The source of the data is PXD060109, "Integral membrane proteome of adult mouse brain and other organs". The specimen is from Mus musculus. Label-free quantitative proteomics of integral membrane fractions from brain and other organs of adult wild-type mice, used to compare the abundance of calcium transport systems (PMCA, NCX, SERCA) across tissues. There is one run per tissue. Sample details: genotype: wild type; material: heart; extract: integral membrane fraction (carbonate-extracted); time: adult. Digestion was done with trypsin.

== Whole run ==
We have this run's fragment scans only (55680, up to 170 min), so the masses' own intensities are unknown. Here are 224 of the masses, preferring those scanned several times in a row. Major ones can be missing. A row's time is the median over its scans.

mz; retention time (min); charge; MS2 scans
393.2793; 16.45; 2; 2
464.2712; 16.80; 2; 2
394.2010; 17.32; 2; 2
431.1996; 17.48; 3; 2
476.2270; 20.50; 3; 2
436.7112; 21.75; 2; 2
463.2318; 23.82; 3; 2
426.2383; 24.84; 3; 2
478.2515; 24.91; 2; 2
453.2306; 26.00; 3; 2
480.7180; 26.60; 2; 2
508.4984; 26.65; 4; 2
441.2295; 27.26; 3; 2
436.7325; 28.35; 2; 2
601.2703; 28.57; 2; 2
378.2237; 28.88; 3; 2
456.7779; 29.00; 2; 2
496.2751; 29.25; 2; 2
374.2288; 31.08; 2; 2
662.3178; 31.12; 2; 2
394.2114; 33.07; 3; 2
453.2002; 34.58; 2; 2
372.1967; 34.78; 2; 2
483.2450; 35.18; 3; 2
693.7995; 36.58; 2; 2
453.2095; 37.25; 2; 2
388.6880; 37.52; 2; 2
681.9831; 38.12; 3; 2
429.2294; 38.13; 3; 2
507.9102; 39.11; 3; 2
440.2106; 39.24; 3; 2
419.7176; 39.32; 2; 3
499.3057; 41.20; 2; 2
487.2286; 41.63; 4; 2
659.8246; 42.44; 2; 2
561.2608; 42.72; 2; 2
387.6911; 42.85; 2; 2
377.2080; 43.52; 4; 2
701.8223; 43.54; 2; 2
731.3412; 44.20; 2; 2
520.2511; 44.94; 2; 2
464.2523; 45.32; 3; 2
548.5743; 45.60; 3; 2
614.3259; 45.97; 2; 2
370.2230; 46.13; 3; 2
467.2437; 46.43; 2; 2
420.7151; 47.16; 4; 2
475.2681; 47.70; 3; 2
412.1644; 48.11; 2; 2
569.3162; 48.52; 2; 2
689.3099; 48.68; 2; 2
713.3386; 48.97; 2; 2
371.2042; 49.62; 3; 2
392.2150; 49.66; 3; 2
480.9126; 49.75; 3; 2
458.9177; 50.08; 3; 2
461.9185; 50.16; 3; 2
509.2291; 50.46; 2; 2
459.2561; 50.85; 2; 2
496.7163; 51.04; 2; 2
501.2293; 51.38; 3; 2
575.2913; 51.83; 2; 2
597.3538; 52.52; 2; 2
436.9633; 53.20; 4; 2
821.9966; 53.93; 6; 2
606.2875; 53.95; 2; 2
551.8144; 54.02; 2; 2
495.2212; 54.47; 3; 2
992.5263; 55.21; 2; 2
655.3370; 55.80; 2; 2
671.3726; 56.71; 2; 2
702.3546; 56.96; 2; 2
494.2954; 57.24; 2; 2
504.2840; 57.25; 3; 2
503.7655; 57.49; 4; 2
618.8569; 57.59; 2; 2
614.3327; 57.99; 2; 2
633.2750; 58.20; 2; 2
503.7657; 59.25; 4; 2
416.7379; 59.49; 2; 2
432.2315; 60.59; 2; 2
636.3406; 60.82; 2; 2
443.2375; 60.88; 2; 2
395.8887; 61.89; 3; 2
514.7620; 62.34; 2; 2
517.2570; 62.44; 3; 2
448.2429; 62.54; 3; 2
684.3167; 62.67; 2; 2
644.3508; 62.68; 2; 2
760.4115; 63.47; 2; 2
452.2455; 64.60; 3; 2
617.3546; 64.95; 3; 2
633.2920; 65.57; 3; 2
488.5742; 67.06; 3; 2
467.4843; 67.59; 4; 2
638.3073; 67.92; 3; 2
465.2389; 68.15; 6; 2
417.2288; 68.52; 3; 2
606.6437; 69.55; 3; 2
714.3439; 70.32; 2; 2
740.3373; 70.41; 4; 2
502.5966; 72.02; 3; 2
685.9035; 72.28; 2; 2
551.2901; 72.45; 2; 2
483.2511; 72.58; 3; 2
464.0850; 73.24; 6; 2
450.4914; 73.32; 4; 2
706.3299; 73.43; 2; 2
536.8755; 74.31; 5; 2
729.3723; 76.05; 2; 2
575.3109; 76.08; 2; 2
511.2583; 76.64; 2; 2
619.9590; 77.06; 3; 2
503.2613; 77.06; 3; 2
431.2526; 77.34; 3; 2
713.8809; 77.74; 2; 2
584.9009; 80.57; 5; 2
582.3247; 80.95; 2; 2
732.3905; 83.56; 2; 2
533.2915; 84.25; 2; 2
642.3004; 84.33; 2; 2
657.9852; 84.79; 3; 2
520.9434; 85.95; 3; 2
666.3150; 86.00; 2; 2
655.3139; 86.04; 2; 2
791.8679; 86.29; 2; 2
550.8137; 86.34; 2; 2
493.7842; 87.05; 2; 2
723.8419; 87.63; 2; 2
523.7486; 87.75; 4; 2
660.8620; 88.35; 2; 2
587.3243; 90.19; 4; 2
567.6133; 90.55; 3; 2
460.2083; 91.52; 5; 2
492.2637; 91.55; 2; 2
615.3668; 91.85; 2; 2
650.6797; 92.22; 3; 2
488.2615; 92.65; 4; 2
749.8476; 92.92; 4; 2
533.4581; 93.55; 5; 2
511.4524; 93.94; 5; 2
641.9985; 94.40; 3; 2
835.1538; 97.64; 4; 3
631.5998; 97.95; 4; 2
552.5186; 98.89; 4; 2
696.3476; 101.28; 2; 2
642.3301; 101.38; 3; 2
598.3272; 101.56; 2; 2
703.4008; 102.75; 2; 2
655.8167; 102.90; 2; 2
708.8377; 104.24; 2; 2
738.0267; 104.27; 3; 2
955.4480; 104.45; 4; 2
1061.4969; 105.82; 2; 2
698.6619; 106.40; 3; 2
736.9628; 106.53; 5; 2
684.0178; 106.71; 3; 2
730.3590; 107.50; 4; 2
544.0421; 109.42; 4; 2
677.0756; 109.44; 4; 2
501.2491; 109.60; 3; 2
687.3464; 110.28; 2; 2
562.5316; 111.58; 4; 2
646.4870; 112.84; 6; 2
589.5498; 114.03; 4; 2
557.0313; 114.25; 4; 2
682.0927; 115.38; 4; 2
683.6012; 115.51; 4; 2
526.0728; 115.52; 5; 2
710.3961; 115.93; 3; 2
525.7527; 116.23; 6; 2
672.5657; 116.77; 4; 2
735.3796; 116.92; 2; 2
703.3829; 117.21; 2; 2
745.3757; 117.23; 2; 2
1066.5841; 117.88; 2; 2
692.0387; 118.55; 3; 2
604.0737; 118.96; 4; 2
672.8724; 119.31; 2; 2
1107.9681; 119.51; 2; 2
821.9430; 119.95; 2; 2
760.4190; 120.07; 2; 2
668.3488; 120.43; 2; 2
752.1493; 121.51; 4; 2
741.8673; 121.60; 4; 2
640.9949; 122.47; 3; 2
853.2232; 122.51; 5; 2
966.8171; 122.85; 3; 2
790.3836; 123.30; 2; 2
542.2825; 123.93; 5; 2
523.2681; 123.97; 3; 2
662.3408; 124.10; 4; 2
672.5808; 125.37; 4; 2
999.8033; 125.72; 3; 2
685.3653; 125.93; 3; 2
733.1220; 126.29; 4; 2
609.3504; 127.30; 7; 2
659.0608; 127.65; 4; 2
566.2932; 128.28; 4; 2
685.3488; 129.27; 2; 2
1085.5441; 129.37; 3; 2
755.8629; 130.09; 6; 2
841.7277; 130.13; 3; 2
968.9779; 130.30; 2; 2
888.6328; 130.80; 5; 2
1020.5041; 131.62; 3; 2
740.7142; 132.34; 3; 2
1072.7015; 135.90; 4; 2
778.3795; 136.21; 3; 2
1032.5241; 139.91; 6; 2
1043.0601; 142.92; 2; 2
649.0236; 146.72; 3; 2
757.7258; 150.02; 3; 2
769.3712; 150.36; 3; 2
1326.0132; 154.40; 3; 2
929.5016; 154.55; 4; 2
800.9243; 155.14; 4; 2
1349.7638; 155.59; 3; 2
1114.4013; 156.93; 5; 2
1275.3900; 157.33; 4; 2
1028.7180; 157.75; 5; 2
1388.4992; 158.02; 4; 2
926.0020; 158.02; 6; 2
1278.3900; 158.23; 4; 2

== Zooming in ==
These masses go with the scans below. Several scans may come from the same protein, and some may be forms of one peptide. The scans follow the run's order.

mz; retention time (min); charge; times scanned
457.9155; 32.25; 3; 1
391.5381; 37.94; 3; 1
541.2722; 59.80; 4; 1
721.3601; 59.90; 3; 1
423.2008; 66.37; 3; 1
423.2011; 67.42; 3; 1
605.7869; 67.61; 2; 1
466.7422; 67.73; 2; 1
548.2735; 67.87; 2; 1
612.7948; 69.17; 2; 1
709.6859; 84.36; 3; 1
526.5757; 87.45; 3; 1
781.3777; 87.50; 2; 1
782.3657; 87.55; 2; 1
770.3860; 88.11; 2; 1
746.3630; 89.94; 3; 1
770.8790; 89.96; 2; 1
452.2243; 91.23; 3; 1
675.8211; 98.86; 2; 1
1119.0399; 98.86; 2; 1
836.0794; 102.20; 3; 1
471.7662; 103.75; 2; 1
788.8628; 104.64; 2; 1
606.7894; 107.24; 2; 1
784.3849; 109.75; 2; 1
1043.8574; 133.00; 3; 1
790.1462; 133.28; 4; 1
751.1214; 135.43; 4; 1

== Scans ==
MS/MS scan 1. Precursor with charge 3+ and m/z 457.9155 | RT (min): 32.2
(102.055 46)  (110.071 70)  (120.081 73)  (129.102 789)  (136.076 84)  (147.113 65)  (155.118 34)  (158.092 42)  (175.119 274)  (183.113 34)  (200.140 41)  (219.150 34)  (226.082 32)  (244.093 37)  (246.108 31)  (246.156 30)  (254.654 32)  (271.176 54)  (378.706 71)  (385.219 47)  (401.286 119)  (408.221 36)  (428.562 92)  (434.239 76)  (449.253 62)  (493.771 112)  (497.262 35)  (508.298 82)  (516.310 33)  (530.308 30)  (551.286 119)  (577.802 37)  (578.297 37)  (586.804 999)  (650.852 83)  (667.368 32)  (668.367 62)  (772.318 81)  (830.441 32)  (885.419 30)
Top hit: AKADRENADIIR 0.99
Protein: ATPase family AAA domain-containing protein 3A (Atad3a, Q925I1)
Assignments: 586.804 [y10++], 175.119 [y1+], 401.286 [y3+], 551.286 [y9++], 493.771 [y8++], 650.852 [y11++], 434.239 [y11+++], 271.176 [b3+], 102.055 [imm E], 158.092 [y1-NH3+], 200.140 [b2+], 244.093 [int EN], 578.297 [y10-NH3++], 577.802 [y10-H2O++], 183.113 [b2-NH3+], 516.310 [y4+], 830.441 [y7+], 226.082 [int EN-H2O]

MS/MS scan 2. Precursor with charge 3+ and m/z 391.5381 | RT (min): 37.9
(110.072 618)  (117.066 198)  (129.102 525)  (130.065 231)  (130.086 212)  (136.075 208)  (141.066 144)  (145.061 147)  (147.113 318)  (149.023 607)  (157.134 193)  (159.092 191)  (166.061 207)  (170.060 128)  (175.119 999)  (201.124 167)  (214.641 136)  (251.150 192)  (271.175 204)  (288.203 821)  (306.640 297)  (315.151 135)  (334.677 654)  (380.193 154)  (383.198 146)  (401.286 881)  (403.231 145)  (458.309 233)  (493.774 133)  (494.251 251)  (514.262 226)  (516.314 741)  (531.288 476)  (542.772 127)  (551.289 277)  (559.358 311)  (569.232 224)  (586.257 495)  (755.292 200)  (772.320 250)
Against scan 1, the neutral mass is about 199.13 Da lighter. The peaks in common include scan 1's y1+, y3+, y4+, y8++ and y9++.
Top hit: ADRENADIIR 0.99
Protein: ATPase family AAA domain-containing protein 3A (Atad3a, Q925I1)
Assignments: 175.119 [y1+], 401.286 [y3+], 288.203 [y2+], 516.314 [y4+], 586.257 [b5+], 551.289 [y9++], 772.320 [b7+], 569.232 [b5-NH3+], 271.175 [y2-NH3+], 755.292 [b7-NH3+], 493.774 [y8++], 542.772 [y9-NH3++]

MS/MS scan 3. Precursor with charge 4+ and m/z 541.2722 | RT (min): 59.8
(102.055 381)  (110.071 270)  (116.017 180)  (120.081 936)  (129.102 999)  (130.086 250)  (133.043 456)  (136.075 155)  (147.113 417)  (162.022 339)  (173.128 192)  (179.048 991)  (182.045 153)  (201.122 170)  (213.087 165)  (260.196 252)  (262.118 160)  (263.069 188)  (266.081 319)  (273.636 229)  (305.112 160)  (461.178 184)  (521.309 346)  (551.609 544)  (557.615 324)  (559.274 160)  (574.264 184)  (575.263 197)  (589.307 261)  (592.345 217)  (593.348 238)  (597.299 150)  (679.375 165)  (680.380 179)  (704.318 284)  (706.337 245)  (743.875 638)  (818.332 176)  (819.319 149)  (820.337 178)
Top hit: VERPDSQTNKPPHPSLLSC(cam) 0.90
Protein: ATPase family AAA domain-containing protein 3A (Atad3a, Q925I1)
Assignments: 179.048 [y1+], 743.875 [b13++], 133.043 [imm C(cam)], 102.055 [imm E], 557.615 [b15+++], 266.081 [y2+], 110.071 [imm H], 201.122 [a2+], 597.299 [b5+]

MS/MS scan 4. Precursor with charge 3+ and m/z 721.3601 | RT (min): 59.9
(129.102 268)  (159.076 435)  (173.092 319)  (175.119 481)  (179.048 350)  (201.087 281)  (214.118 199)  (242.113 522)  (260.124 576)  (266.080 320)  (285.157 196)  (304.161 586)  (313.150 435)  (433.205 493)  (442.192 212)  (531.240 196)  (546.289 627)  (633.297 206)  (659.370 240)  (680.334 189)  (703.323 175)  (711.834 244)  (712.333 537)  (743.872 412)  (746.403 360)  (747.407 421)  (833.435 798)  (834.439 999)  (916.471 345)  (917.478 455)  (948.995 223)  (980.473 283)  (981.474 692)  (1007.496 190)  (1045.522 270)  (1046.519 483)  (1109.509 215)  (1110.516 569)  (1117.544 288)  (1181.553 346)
The same neutral mass as scan 3, at another charge and at about the same time. Shared peaks include scan 3's b13++, y1+ and y2+.
Top hit: VERPDSQTNKPPHPSLLSC(cam) 0.60
Protein: ATPase family AAA domain-containing protein 3A (Atad3a, Q925I1), if the peptide is right
Assignments: 743.872 [b13++], 179.048 [y1+], 266.080 [y2+], 948.995 [b17++], 1007.496 [y9+]
Likely co-fragmented peptide: TGTAEM(ox)SSILEER (2+), giving 159.076 [b2+], 175.119 [y1+], 260.124 [b3+], 304.161 [y2+], 433.205 [y3+], 546.289 [y4+], 659.370 [y5+], 746.403 [y6+], 833.435 [y7+], 980.473 [y8+], 1109.509 [y9+]

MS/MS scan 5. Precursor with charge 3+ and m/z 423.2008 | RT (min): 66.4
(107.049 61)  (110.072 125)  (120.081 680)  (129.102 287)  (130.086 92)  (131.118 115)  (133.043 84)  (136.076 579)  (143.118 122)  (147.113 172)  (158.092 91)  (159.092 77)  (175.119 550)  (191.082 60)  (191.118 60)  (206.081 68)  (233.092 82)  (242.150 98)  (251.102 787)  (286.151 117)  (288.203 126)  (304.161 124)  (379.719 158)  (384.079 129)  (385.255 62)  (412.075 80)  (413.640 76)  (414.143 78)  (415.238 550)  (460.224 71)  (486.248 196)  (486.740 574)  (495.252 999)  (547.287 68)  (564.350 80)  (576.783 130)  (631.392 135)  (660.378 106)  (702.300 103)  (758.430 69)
Top hit: DYC(cam)AH(cam)YLIR 0.90
Protein: NADH dehydrogenase [ubiquinone] 1 beta subcomplex subunit 7 (Ndufb7, Q9CR61)
Assignments: 495.252 [y7++], 251.102 [a2+], 136.076 [imm Y], 486.740 [y7-NH3++], 175.119 [y1+], 415.238 [y6++], 379.719 [y5++], 576.783 [y8++], 288.203 [y2+], 110.072 [imm H], 158.092 [y1-NH3+], 133.043 [imm C(cam)], 564.350 [y4+], 758.430 [y5+]

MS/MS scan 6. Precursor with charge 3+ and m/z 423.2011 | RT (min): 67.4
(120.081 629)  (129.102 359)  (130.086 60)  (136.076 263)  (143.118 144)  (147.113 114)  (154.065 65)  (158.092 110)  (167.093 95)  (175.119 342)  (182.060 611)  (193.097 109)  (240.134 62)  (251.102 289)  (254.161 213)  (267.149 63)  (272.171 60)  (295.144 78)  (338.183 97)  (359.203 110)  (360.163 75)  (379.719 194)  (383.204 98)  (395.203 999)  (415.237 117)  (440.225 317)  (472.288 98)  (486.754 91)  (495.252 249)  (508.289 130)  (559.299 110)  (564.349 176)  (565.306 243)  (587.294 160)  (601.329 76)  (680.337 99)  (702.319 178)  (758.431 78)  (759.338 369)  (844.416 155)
The same precursor as scan 5. Shared peaks include that scan's y1+, y4+, y5+, y5++, y6++ and y7++.
Top hit: DYC(cam)AH(cam)YLIR 0.90
Protein: NADH dehydrogenase [ubiquinone] 1 beta subcomplex subunit 7 (Ndufb7, Q9CR61)
Assignments: 175.119 [y1+], 251.102 [a2+], 136.076 [imm Y], 495.252 [y7++], 379.719 [y5++], 564.349 [y4+], 415.237 [y6++], 158.092 [y1-NH3+], 758.431 [y5+]

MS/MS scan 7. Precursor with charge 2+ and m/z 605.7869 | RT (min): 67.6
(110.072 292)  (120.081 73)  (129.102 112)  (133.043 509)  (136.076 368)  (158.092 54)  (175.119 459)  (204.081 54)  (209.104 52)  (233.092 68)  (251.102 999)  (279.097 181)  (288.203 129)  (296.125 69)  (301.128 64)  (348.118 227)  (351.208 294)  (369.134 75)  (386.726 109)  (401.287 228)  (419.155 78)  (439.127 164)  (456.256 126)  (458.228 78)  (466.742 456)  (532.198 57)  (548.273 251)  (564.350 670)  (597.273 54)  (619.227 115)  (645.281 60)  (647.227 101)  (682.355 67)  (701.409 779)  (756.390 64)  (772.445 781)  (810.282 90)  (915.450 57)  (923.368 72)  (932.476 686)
Compared with scan 5, this peptide measures about 57.02 Da lighter. Shared peaks include scan 5's y1+, y2+ and y4+. Shifted by that mass, divided by the ion's charge: scan 5's y5+ to 701.409, y5++ to 351.208, y6++ to 386.726, y7++ to 466.742, y8++ to 548.273.
Top hit: DYC(cam)AHYLIR 0.99
Protein: NADH dehydrogenase [ubiquinone] 1 beta subcomplex subunit 7 (Ndufb7, Q9CR61)
Assignments: 251.102 [a2+], 772.445 [y6+], 701.409 [y5+], 932.476 [y7+], 564.350 [y4+], 133.043 [imm C(cam)], 175.119 [y1+], 466.742 [y7++], 136.076 [imm Y], 351.208 [y5++], 110.072 [imm H], 548.273 [y8++], 401.287 [y3+], 279.097 [b2+], 439.127 [b3+], 288.203 [y2+], 619.227 [a5+], 386.726 [y6++], 647.227 [b5+], 810.282 [b6+], 458.228 [y7-NH3++], 369.134 [int C(cam)AH], 923.368 [b7+], 301.128 [int HY], 532.198 [int YC(cam)AH], 915.450 [y7-NH3+], 597.273 [p-NH3++], 158.092 [y1-NH3+], 209.104 [int AH]

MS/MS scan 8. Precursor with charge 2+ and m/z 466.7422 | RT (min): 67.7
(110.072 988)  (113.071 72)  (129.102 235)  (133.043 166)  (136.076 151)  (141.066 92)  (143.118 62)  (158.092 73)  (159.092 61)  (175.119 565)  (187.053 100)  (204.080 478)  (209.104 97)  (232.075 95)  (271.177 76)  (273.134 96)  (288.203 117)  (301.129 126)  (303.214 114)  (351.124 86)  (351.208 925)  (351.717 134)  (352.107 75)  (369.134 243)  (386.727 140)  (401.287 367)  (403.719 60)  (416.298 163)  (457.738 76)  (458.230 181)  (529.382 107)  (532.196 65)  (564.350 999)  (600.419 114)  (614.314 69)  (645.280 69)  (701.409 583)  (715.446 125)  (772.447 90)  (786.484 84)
Compared with scan 7, this peptide measures about 278.09 Da lighter. Recurring here: that scan's y1+, y2+, y3+, y4+, y5+, y5++, y6+ and y6++. Shifted by that mass: scan 7's b5+ to 369.134 (b3+ here), b6+ to 532.196 (b4+ here), b7+ to 645.280 (b5+ here).
Top hit: C(cam)AHYLIR 0.99
Protein: NADH dehydrogenase [ubiquinone] 1 beta subcomplex subunit 7 (Ndufb7, Q9CR61)
Assignments: 564.350 [y4+], 110.072 [imm H], 351.208 [y5++], 701.409 [y5+], 175.119 [y1+], 204.080 [a2+], 401.287 [y3+], 369.134 [b3+], 458.230 [p-NH3++], 133.043 [a1+], 136.076 [imm Y], 386.727 [y6++], 301.129 [int HY], 288.203 [y2+], 209.104 [int AH], 273.134 [int HY-CO], 232.075 [b2+], 772.447 [y6+], 351.124 [b3-H2O+], 457.738 [p-H2O++], 271.177 [y2-NH3+], 158.092 [y1-NH3+], 645.280 [b5+], 532.196 [b4+]

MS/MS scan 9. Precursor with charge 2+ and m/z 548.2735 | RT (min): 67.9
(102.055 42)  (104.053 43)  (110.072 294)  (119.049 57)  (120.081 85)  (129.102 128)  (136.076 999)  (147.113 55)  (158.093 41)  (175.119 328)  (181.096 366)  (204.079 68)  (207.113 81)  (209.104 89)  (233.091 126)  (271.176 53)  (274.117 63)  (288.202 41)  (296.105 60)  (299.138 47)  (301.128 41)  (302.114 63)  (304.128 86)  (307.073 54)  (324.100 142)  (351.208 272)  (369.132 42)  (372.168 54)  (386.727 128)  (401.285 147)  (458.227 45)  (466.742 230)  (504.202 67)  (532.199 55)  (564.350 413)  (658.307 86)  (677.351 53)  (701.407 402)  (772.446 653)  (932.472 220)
Relative to scan 7, the neutral mass is about 115.03 Da lighter. The peaks in common include that scan's y3+, y4+, y5+, y5++, y6+, y6++, y7+ and y7++. Moved by the same mass: that scan's b3+ to 324.100 (b2+ here), b5+ to 532.199 (b4+ here).
Top hit: YC(cam)AHYLIR 0.99
Protein: NADH dehydrogenase [ubiquinone] 1 beta subcomplex subunit 7 (Ndufb7, Q9CR61)
Assignments: 136.076 [imm Y], 772.446 [y6+], 564.350 [y4+], 701.407 [y5+], 175.119 [y1+], 110.072 [imm H], 351.208 [y5++], 466.742 [y7++], 932.472 [y7+], 401.285 [y3+], 324.100 [b2+], 386.727 [y6++], 209.104 [int AH], 504.202 [a4+], 296.105 [a2+], 532.199 [b4+], 372.168 [int AHY], 271.176 [y2-NH3+], 458.227 [y7-NH3++], 369.132 [int C(cam)AH], 301.128 [int HY], 288.202 [y2+], 158.093 [y1-NH3+]

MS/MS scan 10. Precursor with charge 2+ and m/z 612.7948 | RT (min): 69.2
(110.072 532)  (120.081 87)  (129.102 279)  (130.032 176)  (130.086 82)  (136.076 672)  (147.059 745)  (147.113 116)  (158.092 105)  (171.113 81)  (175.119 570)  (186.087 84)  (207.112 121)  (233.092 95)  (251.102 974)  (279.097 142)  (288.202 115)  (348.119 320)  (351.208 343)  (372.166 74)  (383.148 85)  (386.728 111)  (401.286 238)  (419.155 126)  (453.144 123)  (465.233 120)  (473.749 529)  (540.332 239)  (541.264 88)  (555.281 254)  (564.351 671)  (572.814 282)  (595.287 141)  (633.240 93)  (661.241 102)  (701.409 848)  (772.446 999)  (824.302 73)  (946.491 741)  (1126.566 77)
Relative to scan 7, the neutral mass is about 14.02 Da heavier. Recurring here: scan 7's y1+, y2+, y3+, y4+, y5+, y5++, y6+ and y6++. Shifted by that mass, divided by the ion's charge: scan 7's b3+ to 453.144, b5+ to 661.241, b6+ to 824.302, y7+ to 946.491, y7++ to 473.749.
Top hit: DYC(pam)AHYLIR 0.90
Protein: NADH dehydrogenase [ubiquinone] 1 beta subcomplex subunit 7 (Ndufb7, Q9CR61)
Assignments: 772.446 [y6+], 251.102 [a2+], 701.409 [y5+], 946.491 [y7+], 136.076 [imm Y], 564.351 [y4+], 175.119 [y1+], 110.072 [imm H], 473.749 [y7++], 351.208 [y5++], 555.281 [y8++], 401.286 [y3+], 279.097 [b2+], 453.144 [b3+], 465.233 [y7-NH3++], 288.202 [y2+], 386.728 [y6++], 158.092 [y1-NH3+], 661.241 [b5+], 633.240 [a5+], 383.148 [int C(pam)AH], 372.166 [int AHY], 824.302 [b6+]

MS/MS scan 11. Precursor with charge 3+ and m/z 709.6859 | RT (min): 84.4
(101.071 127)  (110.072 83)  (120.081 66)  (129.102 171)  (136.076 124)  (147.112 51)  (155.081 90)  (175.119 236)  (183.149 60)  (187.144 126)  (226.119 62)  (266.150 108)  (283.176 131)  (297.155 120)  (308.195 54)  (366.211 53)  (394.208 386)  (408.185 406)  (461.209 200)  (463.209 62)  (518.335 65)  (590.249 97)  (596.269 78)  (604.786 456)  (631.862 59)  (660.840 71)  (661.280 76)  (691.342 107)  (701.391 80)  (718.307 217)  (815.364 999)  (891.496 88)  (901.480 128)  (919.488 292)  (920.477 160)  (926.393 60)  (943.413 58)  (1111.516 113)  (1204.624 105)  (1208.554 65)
Top hit: GEGTGPPLPLPPAQPGAEGGGDR 0.90
Protein: ATPase family AAA domain-containing protein 3A (Atad3a, Q925I1)
Assignments: 815.364 [y9+], 604.786 [y13++], 408.185 [y9++], 394.208 [int PPAQ], 919.488 [b10+], 175.119 [y1+], 718.307 [y8+], 461.209 [y5+], 901.480 [b10-H2O+], 101.071 [imm Q], 297.155 [int PAQ], 1111.516 [y12+], 266.150 [int PPA], 691.342 [b8-H2O+], 590.249 [y6+], 155.081 [int GP], 891.496 [a10+], 596.269 [b7+], 661.280 [y7+], 518.335 [int PPLPL], 1208.554 [y13+], 463.209 [y10-H2O++], 226.119 [int QP], 926.393 [y10-NH3+], 943.413 [y10+], 308.195 [int PPL]

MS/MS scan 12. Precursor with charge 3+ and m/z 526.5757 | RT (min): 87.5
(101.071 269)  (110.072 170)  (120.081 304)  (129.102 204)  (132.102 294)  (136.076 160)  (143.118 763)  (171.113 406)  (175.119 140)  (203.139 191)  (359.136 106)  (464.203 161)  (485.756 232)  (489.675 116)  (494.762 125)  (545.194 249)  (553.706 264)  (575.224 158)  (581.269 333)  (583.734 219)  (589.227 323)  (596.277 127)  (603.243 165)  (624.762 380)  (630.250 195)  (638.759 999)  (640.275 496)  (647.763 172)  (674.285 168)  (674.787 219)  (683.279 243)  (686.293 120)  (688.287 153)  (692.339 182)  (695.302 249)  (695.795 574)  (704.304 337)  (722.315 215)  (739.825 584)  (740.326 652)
Top hit: VAQGQGEGEVGPEVAL with a calcium ion in place of two protons (+37.947 Da) (unlocalised) 0.40
Protein: NADH dehydrogenase [ubiquinone] 1 beta subcomplex subunit 7 (Ndufb7, Q9CR61), if the peptide is right
Assignments: 143.118 [a2+], 171.113 [b2+], 132.102 [y1+], 101.071 [imm Q], 203.139 [y2+]

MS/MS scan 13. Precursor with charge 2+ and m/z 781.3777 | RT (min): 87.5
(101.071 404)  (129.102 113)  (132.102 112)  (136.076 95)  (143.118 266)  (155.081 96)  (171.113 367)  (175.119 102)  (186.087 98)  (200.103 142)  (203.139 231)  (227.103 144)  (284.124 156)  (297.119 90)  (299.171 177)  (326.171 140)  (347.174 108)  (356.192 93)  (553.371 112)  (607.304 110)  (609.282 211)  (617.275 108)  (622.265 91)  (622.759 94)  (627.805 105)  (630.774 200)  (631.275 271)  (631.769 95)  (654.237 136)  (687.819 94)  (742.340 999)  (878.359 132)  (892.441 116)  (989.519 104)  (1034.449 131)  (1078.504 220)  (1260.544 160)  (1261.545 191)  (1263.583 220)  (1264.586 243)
Top hit: VAQGQGEGEVGPEVAL, carrying a sodium ion in place of a proton (+21.982 Da) at an undetermined site 0.90
Protein: NADH dehydrogenase [ubiquinone] 1 beta subcomplex subunit 7 (Ndufb7, Q9CR61)
Assignments: 101.071 [imm Q], 171.113 [b2+], 143.118 [a2+], 1264.586 [y13+ M+1], 203.139 [y2+], 1263.583 [y13+], 1078.504 [y11+], 1261.545 [b13+ M+1], 299.171 [b3+], 1260.544 [b13+], 284.124 [int GPE], 326.171 [int PEV], 878.359 [b9+], 1034.449 [b11+], 892.441 [y9+], 132.102 [y1+], 356.192 [b4+]

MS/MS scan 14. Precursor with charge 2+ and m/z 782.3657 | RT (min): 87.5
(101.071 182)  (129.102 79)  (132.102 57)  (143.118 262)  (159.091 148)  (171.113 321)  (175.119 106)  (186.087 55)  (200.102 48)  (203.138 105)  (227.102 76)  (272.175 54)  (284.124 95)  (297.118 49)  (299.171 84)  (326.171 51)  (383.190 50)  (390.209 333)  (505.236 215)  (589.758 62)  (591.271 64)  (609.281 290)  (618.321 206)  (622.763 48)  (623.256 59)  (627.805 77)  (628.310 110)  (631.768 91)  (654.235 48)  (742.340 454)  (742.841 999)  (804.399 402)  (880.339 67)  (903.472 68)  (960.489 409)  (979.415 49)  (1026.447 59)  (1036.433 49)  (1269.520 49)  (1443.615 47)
Top hit: VAQGQGEGEVGPEVAL with an aluminium ion in place of three protons (+23.958 Da); the site is not settled 0.40
Protein: NADH dehydrogenase [ubiquinone] 1 beta subcomplex subunit 7 (Ndufb7, Q9CR61), if the peptide is right
Assignments: 171.113 [b2+], 143.118 [a2+], 101.071 [imm Q], 203.138 [y2+], 299.171 [b3+], 880.339 [b9+], 132.102 [y1+], 979.415 [b10+], 1036.433 [b11+]

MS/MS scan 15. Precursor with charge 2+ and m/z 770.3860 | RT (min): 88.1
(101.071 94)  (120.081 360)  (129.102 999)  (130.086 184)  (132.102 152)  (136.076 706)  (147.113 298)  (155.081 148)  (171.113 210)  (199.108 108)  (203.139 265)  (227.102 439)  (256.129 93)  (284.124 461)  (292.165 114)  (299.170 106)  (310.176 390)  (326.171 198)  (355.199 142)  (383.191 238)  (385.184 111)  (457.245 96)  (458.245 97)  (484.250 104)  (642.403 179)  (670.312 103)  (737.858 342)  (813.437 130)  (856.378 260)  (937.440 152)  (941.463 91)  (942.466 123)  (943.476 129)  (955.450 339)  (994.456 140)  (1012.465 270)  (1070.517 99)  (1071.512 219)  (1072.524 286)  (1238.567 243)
Against scan 13, the neutral mass is about 21.98 Da lighter. Recurring here: that scan's b2+, b3+, y1+ and y2+. Shifted by that mass: that scan's b9+ to 856.378, b11+ to 1012.465, b13+ to 1238.567.
Top hit: VAQGQGEGEVGPEVAL 0.99
Protein: NADH dehydrogenase [ubiquinone] 1 beta subcomplex subunit 7 (Ndufb7, Q9CR61)
Assignments: 284.124 [int GPE], 955.450 [b10+], 1012.465 [b11+], 203.139 [y2+], 856.378 [b9+], 1238.567 [b13+], 383.191 [int EVGP], 171.113 [b2+], 326.171 [int PEV], 937.440 [b10-H2O+], 132.102 [y1+], 994.456 [b11-H2O+], 813.437 [y8+], 385.184 [int AQGQ], 299.170 [b3+], 484.250 [b5+], 670.312 [b7+], 101.071 [imm Q]

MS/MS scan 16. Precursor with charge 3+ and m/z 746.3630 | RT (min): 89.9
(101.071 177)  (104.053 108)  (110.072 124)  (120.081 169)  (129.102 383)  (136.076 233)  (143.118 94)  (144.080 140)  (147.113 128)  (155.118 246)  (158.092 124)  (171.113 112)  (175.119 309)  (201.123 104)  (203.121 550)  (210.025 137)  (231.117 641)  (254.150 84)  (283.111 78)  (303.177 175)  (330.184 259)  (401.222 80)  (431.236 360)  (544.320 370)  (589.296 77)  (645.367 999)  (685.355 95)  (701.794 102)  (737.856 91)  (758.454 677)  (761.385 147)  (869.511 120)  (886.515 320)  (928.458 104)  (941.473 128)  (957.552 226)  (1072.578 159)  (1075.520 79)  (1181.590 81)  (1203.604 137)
Top hit: VMVATQQEM(ox)MDAQLTLQQR 0.85; else VMVATQQEMM(ox)DAQLTLQQR 0.10
These differ only in where the modification sits.
Protein: NADH dehydrogenase [ubiquinone] 1 beta subcomplex subunit 7 (Ndufb7, Q9CR61)
Assignments (first sequence): 645.367 [y5+], 758.454 [y6+], 231.117 [b2+], 203.121 [a2+], 544.320 [y4+], 431.236 [y3+], 886.515 [y7+], 175.119 [y1+], 330.184 [b3+], 957.552 [y8+], 101.071 [imm Q], 303.177 [y2+], 1072.578 [y9+], 1203.604 [y10+], 158.092 [y1-NH3+], 171.113 [int VA], 104.053 [imm M], 143.118 [int VA-CO], 401.222 [b4+]

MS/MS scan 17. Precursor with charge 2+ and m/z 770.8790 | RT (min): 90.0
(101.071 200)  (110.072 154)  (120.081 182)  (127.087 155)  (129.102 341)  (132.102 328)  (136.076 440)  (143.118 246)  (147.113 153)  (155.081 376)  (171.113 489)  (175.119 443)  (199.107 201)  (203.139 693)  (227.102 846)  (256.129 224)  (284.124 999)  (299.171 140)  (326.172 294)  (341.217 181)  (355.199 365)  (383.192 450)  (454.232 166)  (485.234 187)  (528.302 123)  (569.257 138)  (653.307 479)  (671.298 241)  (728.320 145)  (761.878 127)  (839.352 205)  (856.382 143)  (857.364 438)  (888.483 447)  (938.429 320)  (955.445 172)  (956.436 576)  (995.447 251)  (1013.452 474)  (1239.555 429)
Relative to scan 15, the neutral mass is about 0.99 Da heavier. The peaks in common include that scan's b2+, b3+, y1+ and y2+. Shifted by that mass: scan 15's b5+ to 485.234, b7+ to 671.298, b9+ to 857.364, b10+ to 956.436, b11+ to 1013.452.
Top hit: VAQGQ(deam)GEGEVGPEVAL 0.85; else VAQ(deam)GQGEGEVGPEVAL 0.10
These differ only in where the modification sits.
Protein: NADH dehydrogenase [ubiquinone] 1 beta subcomplex subunit 7 (Ndufb7, Q9CR61)
Assignments (first sequence): 284.124 [int GPE], 227.102 [int PE], 203.139 [y2+], 956.436 [b10+], 171.113 [b2+], 1013.452 [b11+], 383.192 [int EVGP], 857.364 [b9+], 1239.555 [b13+], 155.081 [int GP], 132.102 [y1+], 938.429 [b10-H2O+], 326.172 [int PEV], 995.447 [b11-H2O+], 143.118 [a2+], 671.298 [b7+], 839.352 [b9-H2O+], 199.107 [int PE-CO], 101.071 [imm Q], 485.234 [b5+], 127.087 [int GP-CO], 728.320 [b8+], 299.171 [b3+], 761.878 [p-H2O++], 528.302 [y5+]

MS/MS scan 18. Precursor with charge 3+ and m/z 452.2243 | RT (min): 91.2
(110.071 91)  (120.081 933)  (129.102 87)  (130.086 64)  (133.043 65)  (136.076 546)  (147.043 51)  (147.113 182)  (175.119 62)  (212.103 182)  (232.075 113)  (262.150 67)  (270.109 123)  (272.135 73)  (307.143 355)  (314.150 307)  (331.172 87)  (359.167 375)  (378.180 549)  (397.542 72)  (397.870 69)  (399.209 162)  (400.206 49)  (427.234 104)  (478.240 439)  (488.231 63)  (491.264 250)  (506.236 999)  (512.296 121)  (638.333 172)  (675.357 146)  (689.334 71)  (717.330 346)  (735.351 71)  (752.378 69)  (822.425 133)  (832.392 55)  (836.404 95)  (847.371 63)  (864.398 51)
Top hit: RDSFPNFLAC(cam)K 0.99
Protein: NADH dehydrogenase [ubiquinone] 1 beta subcomplex subunit 7 (Ndufb7, Q9CR61)
Assignments: 506.236 [b4+], 120.081 [imm F], 378.180 [y3+], 478.240 [a4+], 359.167 [b3+], 307.143 [y2+], 717.330 [b6+], 491.264 [y4+], 212.103 [int PN], 147.113 [y1+], 638.333 [y5+], 232.075 [int AC(cam)], 836.404 [a7+], 331.172 [a3+], 129.102 [y1-H2O+], 272.135 [b2+], 735.351 [y6-NH3+], 689.334 [a6+], 752.378 [y6+], 133.043 [imm C(cam)], 130.086 [y1-NH3+], 847.371 [b7-NH3+], 864.398 [b7+]

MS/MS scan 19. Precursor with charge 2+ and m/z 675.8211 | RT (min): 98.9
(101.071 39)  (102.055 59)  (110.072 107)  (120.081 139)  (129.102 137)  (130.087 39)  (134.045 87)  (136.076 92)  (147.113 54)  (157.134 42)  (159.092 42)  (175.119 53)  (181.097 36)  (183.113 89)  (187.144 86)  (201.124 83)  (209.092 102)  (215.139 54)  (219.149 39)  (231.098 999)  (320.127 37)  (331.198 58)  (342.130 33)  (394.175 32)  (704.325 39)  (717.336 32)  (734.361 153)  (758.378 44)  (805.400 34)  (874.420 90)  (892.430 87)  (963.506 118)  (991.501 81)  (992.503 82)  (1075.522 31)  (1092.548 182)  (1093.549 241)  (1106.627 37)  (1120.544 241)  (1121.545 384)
Top hit: RYLWDASVEPD 0.99
Protein: NADH dehydrogenase [ubiquinone] 1 beta subcomplex subunit 7 (Ndufb7, Q9CR61)
Assignments: 231.098 [y2+], 1120.544 [b9+], 1093.549 [a9+ M+1], 1092.548 [a9+], 734.361 [b5+], 963.506 [a8+], 136.076 [imm Y], 874.420 [b7-H2O+], 892.430 [b7+], 134.045 [y1+], 992.503 [b8+ M+1], 991.501 [b8+], 102.055 [imm E], 159.092 [imm W], 805.400 [b6+], 342.130 [y3-H2O+], 717.336 [b5-NH3+]

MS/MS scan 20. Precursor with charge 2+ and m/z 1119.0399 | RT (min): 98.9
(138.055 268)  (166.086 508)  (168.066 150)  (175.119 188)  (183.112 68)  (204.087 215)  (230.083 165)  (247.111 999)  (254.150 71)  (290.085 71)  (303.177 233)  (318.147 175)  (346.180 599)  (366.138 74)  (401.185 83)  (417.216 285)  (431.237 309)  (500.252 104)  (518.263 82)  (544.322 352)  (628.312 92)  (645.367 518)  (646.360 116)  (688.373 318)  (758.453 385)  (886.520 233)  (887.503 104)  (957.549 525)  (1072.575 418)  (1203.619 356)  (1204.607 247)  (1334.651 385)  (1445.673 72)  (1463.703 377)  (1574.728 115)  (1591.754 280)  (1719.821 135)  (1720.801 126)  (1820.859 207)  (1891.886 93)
The same neutral mass as scan 16, in a different charge state, but 9 min later. A modification may sit on another residue here, which would move the fragments between the two sites. Shared peaks include that scan's y3+, y4+, y5+, y6+, y7+, y8+, y9+ and y10+.
Top hit: VM(ox)VATQQEMMDAQLTLQQR 0.99
Protein: NADH dehydrogenase [ubiquinone] 1 beta subcomplex subunit 7 (Ndufb7, Q9CR61)
Assignments: 247.111 [b2+], 346.180 [b3+], 957.549 [y8+], 645.367 [y5+], 1072.575 [y9+], 758.453 [y6+], 1334.651 [y11+], 1463.703 [y12+], 1203.619 [y10+], 544.322 [y4+], 431.237 [y3+], 417.216 [b4+], 1591.754 [y13+], 303.177 [y2+], 886.520 [y7+], 1820.859 [y15+], 175.119 [y1+], 318.147 [int M(ox)VA], 1719.821 [y14+], 500.252 [b5-H2O+], 1891.886 [y16+], 628.312 [b6-H2O+], 518.263 [b5+], 1445.673 [y12-H2O+], 183.112 [b2-CH4SO+]

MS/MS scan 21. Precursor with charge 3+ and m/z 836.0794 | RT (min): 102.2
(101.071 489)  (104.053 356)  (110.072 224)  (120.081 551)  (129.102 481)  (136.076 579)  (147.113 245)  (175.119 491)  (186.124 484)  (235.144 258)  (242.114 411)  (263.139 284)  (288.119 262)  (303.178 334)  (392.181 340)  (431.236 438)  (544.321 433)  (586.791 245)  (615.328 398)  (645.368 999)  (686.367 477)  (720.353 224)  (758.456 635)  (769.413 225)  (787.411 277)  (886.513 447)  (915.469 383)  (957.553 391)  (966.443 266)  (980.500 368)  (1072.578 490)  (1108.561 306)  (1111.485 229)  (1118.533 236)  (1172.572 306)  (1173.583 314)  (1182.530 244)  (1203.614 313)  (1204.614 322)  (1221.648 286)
Compared with scan 16, this peptide measures about 269.15 Da heavier. The peaks in common include scan 16's y3+, y4+, y5+, y6+, y7+, y8+, y9+ and y10+.
Top hit: ERVMVATQQEMMDAQLTLQQR 0.99
Protein: NADH dehydrogenase [ubiquinone] 1 beta subcomplex subunit 7 (Ndufb7, Q9CR61)
Assignments: 645.368 [y5+], 758.456 [y6+], 175.119 [y1+], 1072.578 [y9+], 101.071 [imm Q], 686.367 [b6+], 886.513 [y7+], 431.236 [y3+], 544.321 [y4+], 615.328 [b5+], 957.553 [y8+], 915.469 [b8+], 104.053 [imm M], 303.178 [y2+], 1204.614 [y10+ M+1], 1173.583 [b10+ M+1], 1203.614 [y10+], 1172.572 [b10+], 787.411 [b7+], 586.791 [b10++]

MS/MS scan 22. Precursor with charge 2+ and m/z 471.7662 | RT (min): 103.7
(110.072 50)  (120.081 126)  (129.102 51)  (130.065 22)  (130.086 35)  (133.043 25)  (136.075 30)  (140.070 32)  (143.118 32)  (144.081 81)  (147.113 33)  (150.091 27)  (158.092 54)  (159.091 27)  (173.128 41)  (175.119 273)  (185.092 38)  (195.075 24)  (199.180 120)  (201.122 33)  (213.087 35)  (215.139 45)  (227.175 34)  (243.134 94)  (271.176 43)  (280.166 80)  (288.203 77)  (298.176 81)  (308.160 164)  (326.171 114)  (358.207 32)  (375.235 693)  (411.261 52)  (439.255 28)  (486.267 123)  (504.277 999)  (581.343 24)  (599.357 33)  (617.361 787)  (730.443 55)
Top hit: (pyro)-QTILESIR 0.99
Protein: ATPase family AAA domain-containing protein 3A (Atad3a, Q925I1)
Assignments: 504.277 [y4+], 617.361 [y5+], 375.235 [y3+], 175.119 [y1+], 308.160 [b3-H2O+], 486.267 [y4-H2O+], 199.180 [int IL-CO], 326.171 [b3+], 243.134 [int LE], 298.176 [a3+], 288.203 [y2+], 730.443 [y6+], 158.092 [y1-NH3+], 411.261 [a4+], 215.139 [int TI], 271.176 [y2-NH3+], 173.128 [int SI-CO], 185.092 [a2+], 213.087 [b2+], 227.175 [int IL], 201.122 [int SI], 358.207 [y3-NH3+], 439.255 [b4+], 195.075 [b2-H2O+]

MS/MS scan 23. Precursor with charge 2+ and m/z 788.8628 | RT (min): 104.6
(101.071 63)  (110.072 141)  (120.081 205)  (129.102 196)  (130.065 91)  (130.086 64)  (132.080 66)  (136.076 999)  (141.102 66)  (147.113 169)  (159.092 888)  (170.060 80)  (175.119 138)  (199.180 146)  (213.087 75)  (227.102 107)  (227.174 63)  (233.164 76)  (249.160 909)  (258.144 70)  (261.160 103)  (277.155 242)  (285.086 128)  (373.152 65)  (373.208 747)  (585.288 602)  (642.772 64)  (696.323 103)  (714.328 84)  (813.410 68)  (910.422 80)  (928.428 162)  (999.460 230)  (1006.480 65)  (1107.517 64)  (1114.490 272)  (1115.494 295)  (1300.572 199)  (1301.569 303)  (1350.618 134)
Top hit: YLWDAS(fo)VEPDPEK 0.90
Protein: NADH dehydrogenase [ubiquinone] 1 beta subcomplex subunit 7 (Ndufb7, Q9CR61)
Assignments: 136.076 [imm Y], 249.160 [a2+], 159.092 [imm W], 373.208 [y3+], 585.288 [y5+], 1301.569 [b11+], 1115.494 [y10+ M+1], 1114.490 [y10+], 277.155 [b2+], 999.460 [y9+], 1300.572 [y11+], 129.102 [y1-H2O+], 147.113 [y1+], 928.428 [y8+], 227.102 [int EP], 696.323 [y6-H2O+], 714.328 [y6+], 910.422 [y8-H2O+], 213.087 [int PD], 258.144 [y2-H2O+], 373.152 [int WDA], 130.086 [y1-NH3+]

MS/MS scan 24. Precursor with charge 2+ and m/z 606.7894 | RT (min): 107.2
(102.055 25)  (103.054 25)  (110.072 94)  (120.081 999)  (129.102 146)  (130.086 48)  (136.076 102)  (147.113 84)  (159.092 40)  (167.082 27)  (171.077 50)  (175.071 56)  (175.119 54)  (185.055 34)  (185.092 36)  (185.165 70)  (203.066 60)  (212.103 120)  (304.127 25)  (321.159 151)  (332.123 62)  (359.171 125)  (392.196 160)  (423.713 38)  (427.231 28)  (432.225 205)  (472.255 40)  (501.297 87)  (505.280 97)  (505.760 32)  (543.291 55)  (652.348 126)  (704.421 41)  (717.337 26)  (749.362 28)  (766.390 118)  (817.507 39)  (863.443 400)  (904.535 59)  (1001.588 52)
Top hit: DSFPNFLAC(pam)K 0.90
Protein: NADH dehydrogenase [ubiquinone] 1 beta subcomplex subunit 7 (Ndufb7, Q9CR61)
Assignments: 120.081 [imm F], 863.443 [y7+], 432.225 [y7++], 392.196 [y3+], 321.159 [y2+], 129.102 [y1-H2O+], 652.348 [y5+], 359.171 [int FPN], 212.103 [int PN], 766.390 [y6+], 505.280 [y4+], 147.113 [y1+], 332.123 [b3-H2O+], 203.066 [b2+], 175.071 [a2+], 543.291 [int PNFLA], 130.086 [y1-NH3+], 472.255 [int PNFL], 423.713 [y7-NH3++], 185.055 [b2-H2O+], 505.760 [y8++], 749.362 [y6-NH3+], 717.337 [int PNFLAC(pam)]

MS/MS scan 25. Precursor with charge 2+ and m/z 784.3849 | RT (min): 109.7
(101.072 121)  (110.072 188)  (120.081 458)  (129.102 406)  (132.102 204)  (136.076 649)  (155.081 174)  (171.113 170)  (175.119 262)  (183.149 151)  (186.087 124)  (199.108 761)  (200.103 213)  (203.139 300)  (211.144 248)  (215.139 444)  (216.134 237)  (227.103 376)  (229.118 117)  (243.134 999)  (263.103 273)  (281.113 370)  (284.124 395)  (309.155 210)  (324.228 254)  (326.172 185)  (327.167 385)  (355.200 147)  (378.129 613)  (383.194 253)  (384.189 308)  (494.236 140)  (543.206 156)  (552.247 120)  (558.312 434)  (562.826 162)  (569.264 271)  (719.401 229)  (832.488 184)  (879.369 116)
Top hit: (fo)-VAQGQGEGEVGPEVAL 0.40
Protein: NADH dehydrogenase [ubiquinone] 1 beta subcomplex subunit 7 (Ndufb7, Q9CR61), if the peptide is right
Assignments: 199.108 [b2+], 284.124 [int GPE], 327.167 [b3+], 384.189 [b4+], 203.139 [y2+], 569.264 [b6+], 383.194 [int EVGP], 309.155 [b3-H2O+], 132.102 [y1+], 326.172 [int PEV], 171.113 [a2+], 494.236 [b5-H2O+], 101.072 [imm Q], 552.247 [b6-NH3+]

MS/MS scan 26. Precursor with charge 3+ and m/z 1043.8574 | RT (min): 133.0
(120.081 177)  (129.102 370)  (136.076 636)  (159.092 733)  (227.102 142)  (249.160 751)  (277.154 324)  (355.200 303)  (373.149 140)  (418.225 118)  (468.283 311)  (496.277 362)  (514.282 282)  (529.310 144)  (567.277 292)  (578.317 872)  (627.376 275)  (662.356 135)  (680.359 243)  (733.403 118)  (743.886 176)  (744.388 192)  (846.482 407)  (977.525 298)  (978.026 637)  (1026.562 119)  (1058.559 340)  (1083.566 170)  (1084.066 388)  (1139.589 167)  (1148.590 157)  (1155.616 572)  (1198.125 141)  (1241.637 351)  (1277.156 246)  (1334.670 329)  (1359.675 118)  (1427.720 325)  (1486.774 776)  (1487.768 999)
Top hit: YLWDASVEPDPEKIPSFPPDLGFPERK 0.90
Protein: NADH dehydrogenase [ubiquinone] 1 beta subcomplex subunit 7 (Ndufb7, Q9CR61)
Assignments: 1487.768 [y13+ M+1], 578.317 [y10++], 1486.774 [y13+], 249.160 [a2+], 159.092 [imm W], 978.026 [y17++ M+1], 136.076 [imm Y], 1155.616 [y10+], 846.482 [y7+], 1084.066 [y19++ M+1], 129.102 [y1-H2O+], 1058.559 [y9+], 277.154 [b2+], 468.283 [int PEKI], 355.200 [int PEK], 977.525 [y17++], 567.277 [int PDPEK], 680.359 [int PDPEKI], 744.388 [y13++ M+1], 120.081 [imm F], 743.886 [y13++], 1083.566 [y19++], 1139.589 [y20-NH3++], 529.310 [y4+], 227.102 [int EP], 373.149 [int WDA], 733.403 [y6+]

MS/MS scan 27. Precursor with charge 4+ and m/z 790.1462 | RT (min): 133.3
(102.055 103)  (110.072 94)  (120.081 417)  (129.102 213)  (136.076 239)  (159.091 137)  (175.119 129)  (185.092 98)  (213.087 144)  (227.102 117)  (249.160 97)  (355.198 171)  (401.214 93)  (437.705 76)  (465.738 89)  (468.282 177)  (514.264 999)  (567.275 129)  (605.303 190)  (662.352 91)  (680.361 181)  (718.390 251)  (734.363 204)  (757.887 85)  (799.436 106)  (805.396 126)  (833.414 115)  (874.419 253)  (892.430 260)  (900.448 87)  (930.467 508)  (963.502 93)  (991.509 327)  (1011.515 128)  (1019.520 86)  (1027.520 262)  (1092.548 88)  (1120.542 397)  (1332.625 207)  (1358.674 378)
Compared with scan 19, the neutral mass is about 1806.93 Da heavier. The peaks in common include scan 19's b5+, b6+, b7+, b8+ and b9+.
Top hit: RYLWDASVEPDPEKIPSFPPDLGFPER 0.99
Protein: NADH dehydrogenase [ubiquinone] 1 beta subcomplex subunit 7 (Ndufb7, Q9CR61)
Assignments: 514.264 [y9++], 930.467 [y8+], 120.081 [imm F], 1120.542 [b9+], 1358.674 [y12+], 991.509 [b8+], 1027.520 [y9+], 892.430 [b7+], 874.419 [b7-H2O+], 718.390 [y6+], 136.076 [imm Y], 1332.625 [b11+], 734.363 [b5+], 605.303 [y5+], 680.361 [int PDPEKI], 468.282 [int PEKI], 355.198 [int PEK], 213.087 [int PD], 159.091 [imm W], 567.275 [int PDPEK], 175.119 [y1+], 805.396 [b6+], 227.102 [int EP], 833.414 [y7+], 102.055 [imm E], 185.092 [int PS], 401.214 [y3+], 963.502 [a8+], 465.738 [y8++], 1092.548 [a9+], 900.448 [b15++], 1019.520 [y18++]

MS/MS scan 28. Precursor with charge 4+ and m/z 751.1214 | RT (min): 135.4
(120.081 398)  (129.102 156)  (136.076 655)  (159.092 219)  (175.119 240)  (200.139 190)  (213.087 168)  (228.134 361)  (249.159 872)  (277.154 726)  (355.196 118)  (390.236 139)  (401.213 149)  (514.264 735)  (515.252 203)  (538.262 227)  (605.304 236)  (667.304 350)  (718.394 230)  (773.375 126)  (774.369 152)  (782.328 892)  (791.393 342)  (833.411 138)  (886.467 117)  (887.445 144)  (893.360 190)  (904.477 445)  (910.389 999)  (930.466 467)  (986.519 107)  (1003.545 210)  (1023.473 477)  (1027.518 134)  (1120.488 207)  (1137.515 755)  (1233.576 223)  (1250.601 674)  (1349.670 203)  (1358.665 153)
Against scan 26, the neutral mass is about 128.09 Da lighter. Recurring here: scan 26's b2+. Shifted by that mass: scan 26's y4+ to 401.213 (y3+ here), y6+ to 605.304 (y5+ here), y7+ to 718.394 (y6+ here), y9+ to 930.466 (y8+ here), y10+ to 1027.518 (y9+ here).
Top hit: YLWDASVEPDPEKIPSFPPDLGFPER 0.90
Protein: NADH dehydrogenase [ubiquinone] 1 beta subcomplex subunit 7 (Ndufb7, Q9CR61)
Assignments: 249.159 [a2+], 514.264 [y9++], 277.154 [b2+], 136.076 [imm Y], 930.466 [y8+], 904.477 [y16-H2O++], 120.081 [imm F], 175.119 [y1+], 605.304 [y5+], 718.394 [y6+], 159.092 [imm W], 213.087 [int PD], 1358.665 [y12+], 401.213 [y3+], 833.411 [y7+], 1027.518 [y9+], 355.196 [int PEK]

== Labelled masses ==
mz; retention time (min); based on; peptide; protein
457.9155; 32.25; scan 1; AKADRENADIIR; Atad3a
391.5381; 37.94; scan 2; ADRENADIIR; Atad3a
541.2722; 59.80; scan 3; VERPDSQTNKPPHPSLLSC(cam); Atad3a
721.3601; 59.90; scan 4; VERPDSQTNKPPHPSLLSC(cam) (uncertain); Atad3a, if the peptide is right
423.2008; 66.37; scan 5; DYC(cam)AH(cam)YLIR; Ndufb7
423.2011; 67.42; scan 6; DYC(cam)AH(cam)YLIR; Ndufb7
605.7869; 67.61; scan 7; DYC(cam)AHYLIR; Ndufb7
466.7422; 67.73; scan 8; C(cam)AHYLIR; Ndufb7
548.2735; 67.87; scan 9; YC(cam)AHYLIR; Ndufb7
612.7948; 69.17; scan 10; DYC(pam)AHYLIR; Ndufb7
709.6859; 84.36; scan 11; GEGTGPPLPLPPAQPGAEGGGDR; Atad3a
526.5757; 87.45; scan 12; VAQGQGEGEVGPEVAL and a calcium ion in place of two protons (+37.947 Da), position not fixed by the fragments (only a guess); Ndufb7, if the peptide is right
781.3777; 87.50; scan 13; VAQGQGEGEVGPEVAL + a sodium ion in place of a proton (+21.982 Da) (site open); Ndufb7
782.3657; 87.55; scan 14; VAQGQGEGEVGPEVAL plus an aluminium ion in place of three protons (+23.958 Da), site not determined (only a guess); Ndufb7, if the peptide is right
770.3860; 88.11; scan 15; VAQGQGEGEVGPEVAL; Ndufb7
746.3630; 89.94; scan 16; VMVATQQEM(ox)MDAQLTLQQR (site uncertain); Ndufb7
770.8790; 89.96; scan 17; VAQGQ(deam)GEGEVGPEVAL (site uncertain); Ndufb7
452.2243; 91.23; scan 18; RDSFPNFLAC(cam)K; Ndufb7
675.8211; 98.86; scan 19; RYLWDASVEPD; Ndufb7
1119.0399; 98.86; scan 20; VM(ox)VATQQEMMDAQLTLQQR; Ndufb7
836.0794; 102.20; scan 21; ERVMVATQQEMMDAQLTLQQR; Ndufb7
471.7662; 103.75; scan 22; (pyro)-QTILESIR; Atad3a
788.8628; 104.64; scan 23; YLWDAS(fo)VEPDPEK; Ndufb7
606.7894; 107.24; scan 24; DSFPNFLAC(pam)K; Ndufb7
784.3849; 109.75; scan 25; (fo)-VAQGQGEGEVGPEVAL (only a guess); Ndufb7, if the peptide is right
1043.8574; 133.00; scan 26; YLWDASVEPDPEKIPSFPPDLGFPERK; Ndufb7
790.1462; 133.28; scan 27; RYLWDASVEPDPEKIPSFPPDLGFPER; Ndufb7
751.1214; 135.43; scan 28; YLWDASVEPDPEKIPSFPPDLGFPER; Ndufb7

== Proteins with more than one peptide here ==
- Scans 1, 2, 3, 11 and 22: 5 peptides of ATPase family AAA domain-containing protein 3A (Atad3a, Q925I1). These scans cover residues 12-34, 196-207, 219-226 and 573-591 of its 591 residues. Scan 4 may belong here too.
- Scans 5, 6, 7, 8, 9, 10, 13, 15, 16, 17, 18, 19, 20, 21, 23, 24, 26, 27 and 28: 13 peptides of NADH dehydrogenase [ubiquinone] 1 beta subcomplex subunit 7 (Ndufb7, Q9CR61). These scans cover residues 8-65, 71-81 and 122-137 of its 137 residues. Scans 12, 14 and 25 may belong here too.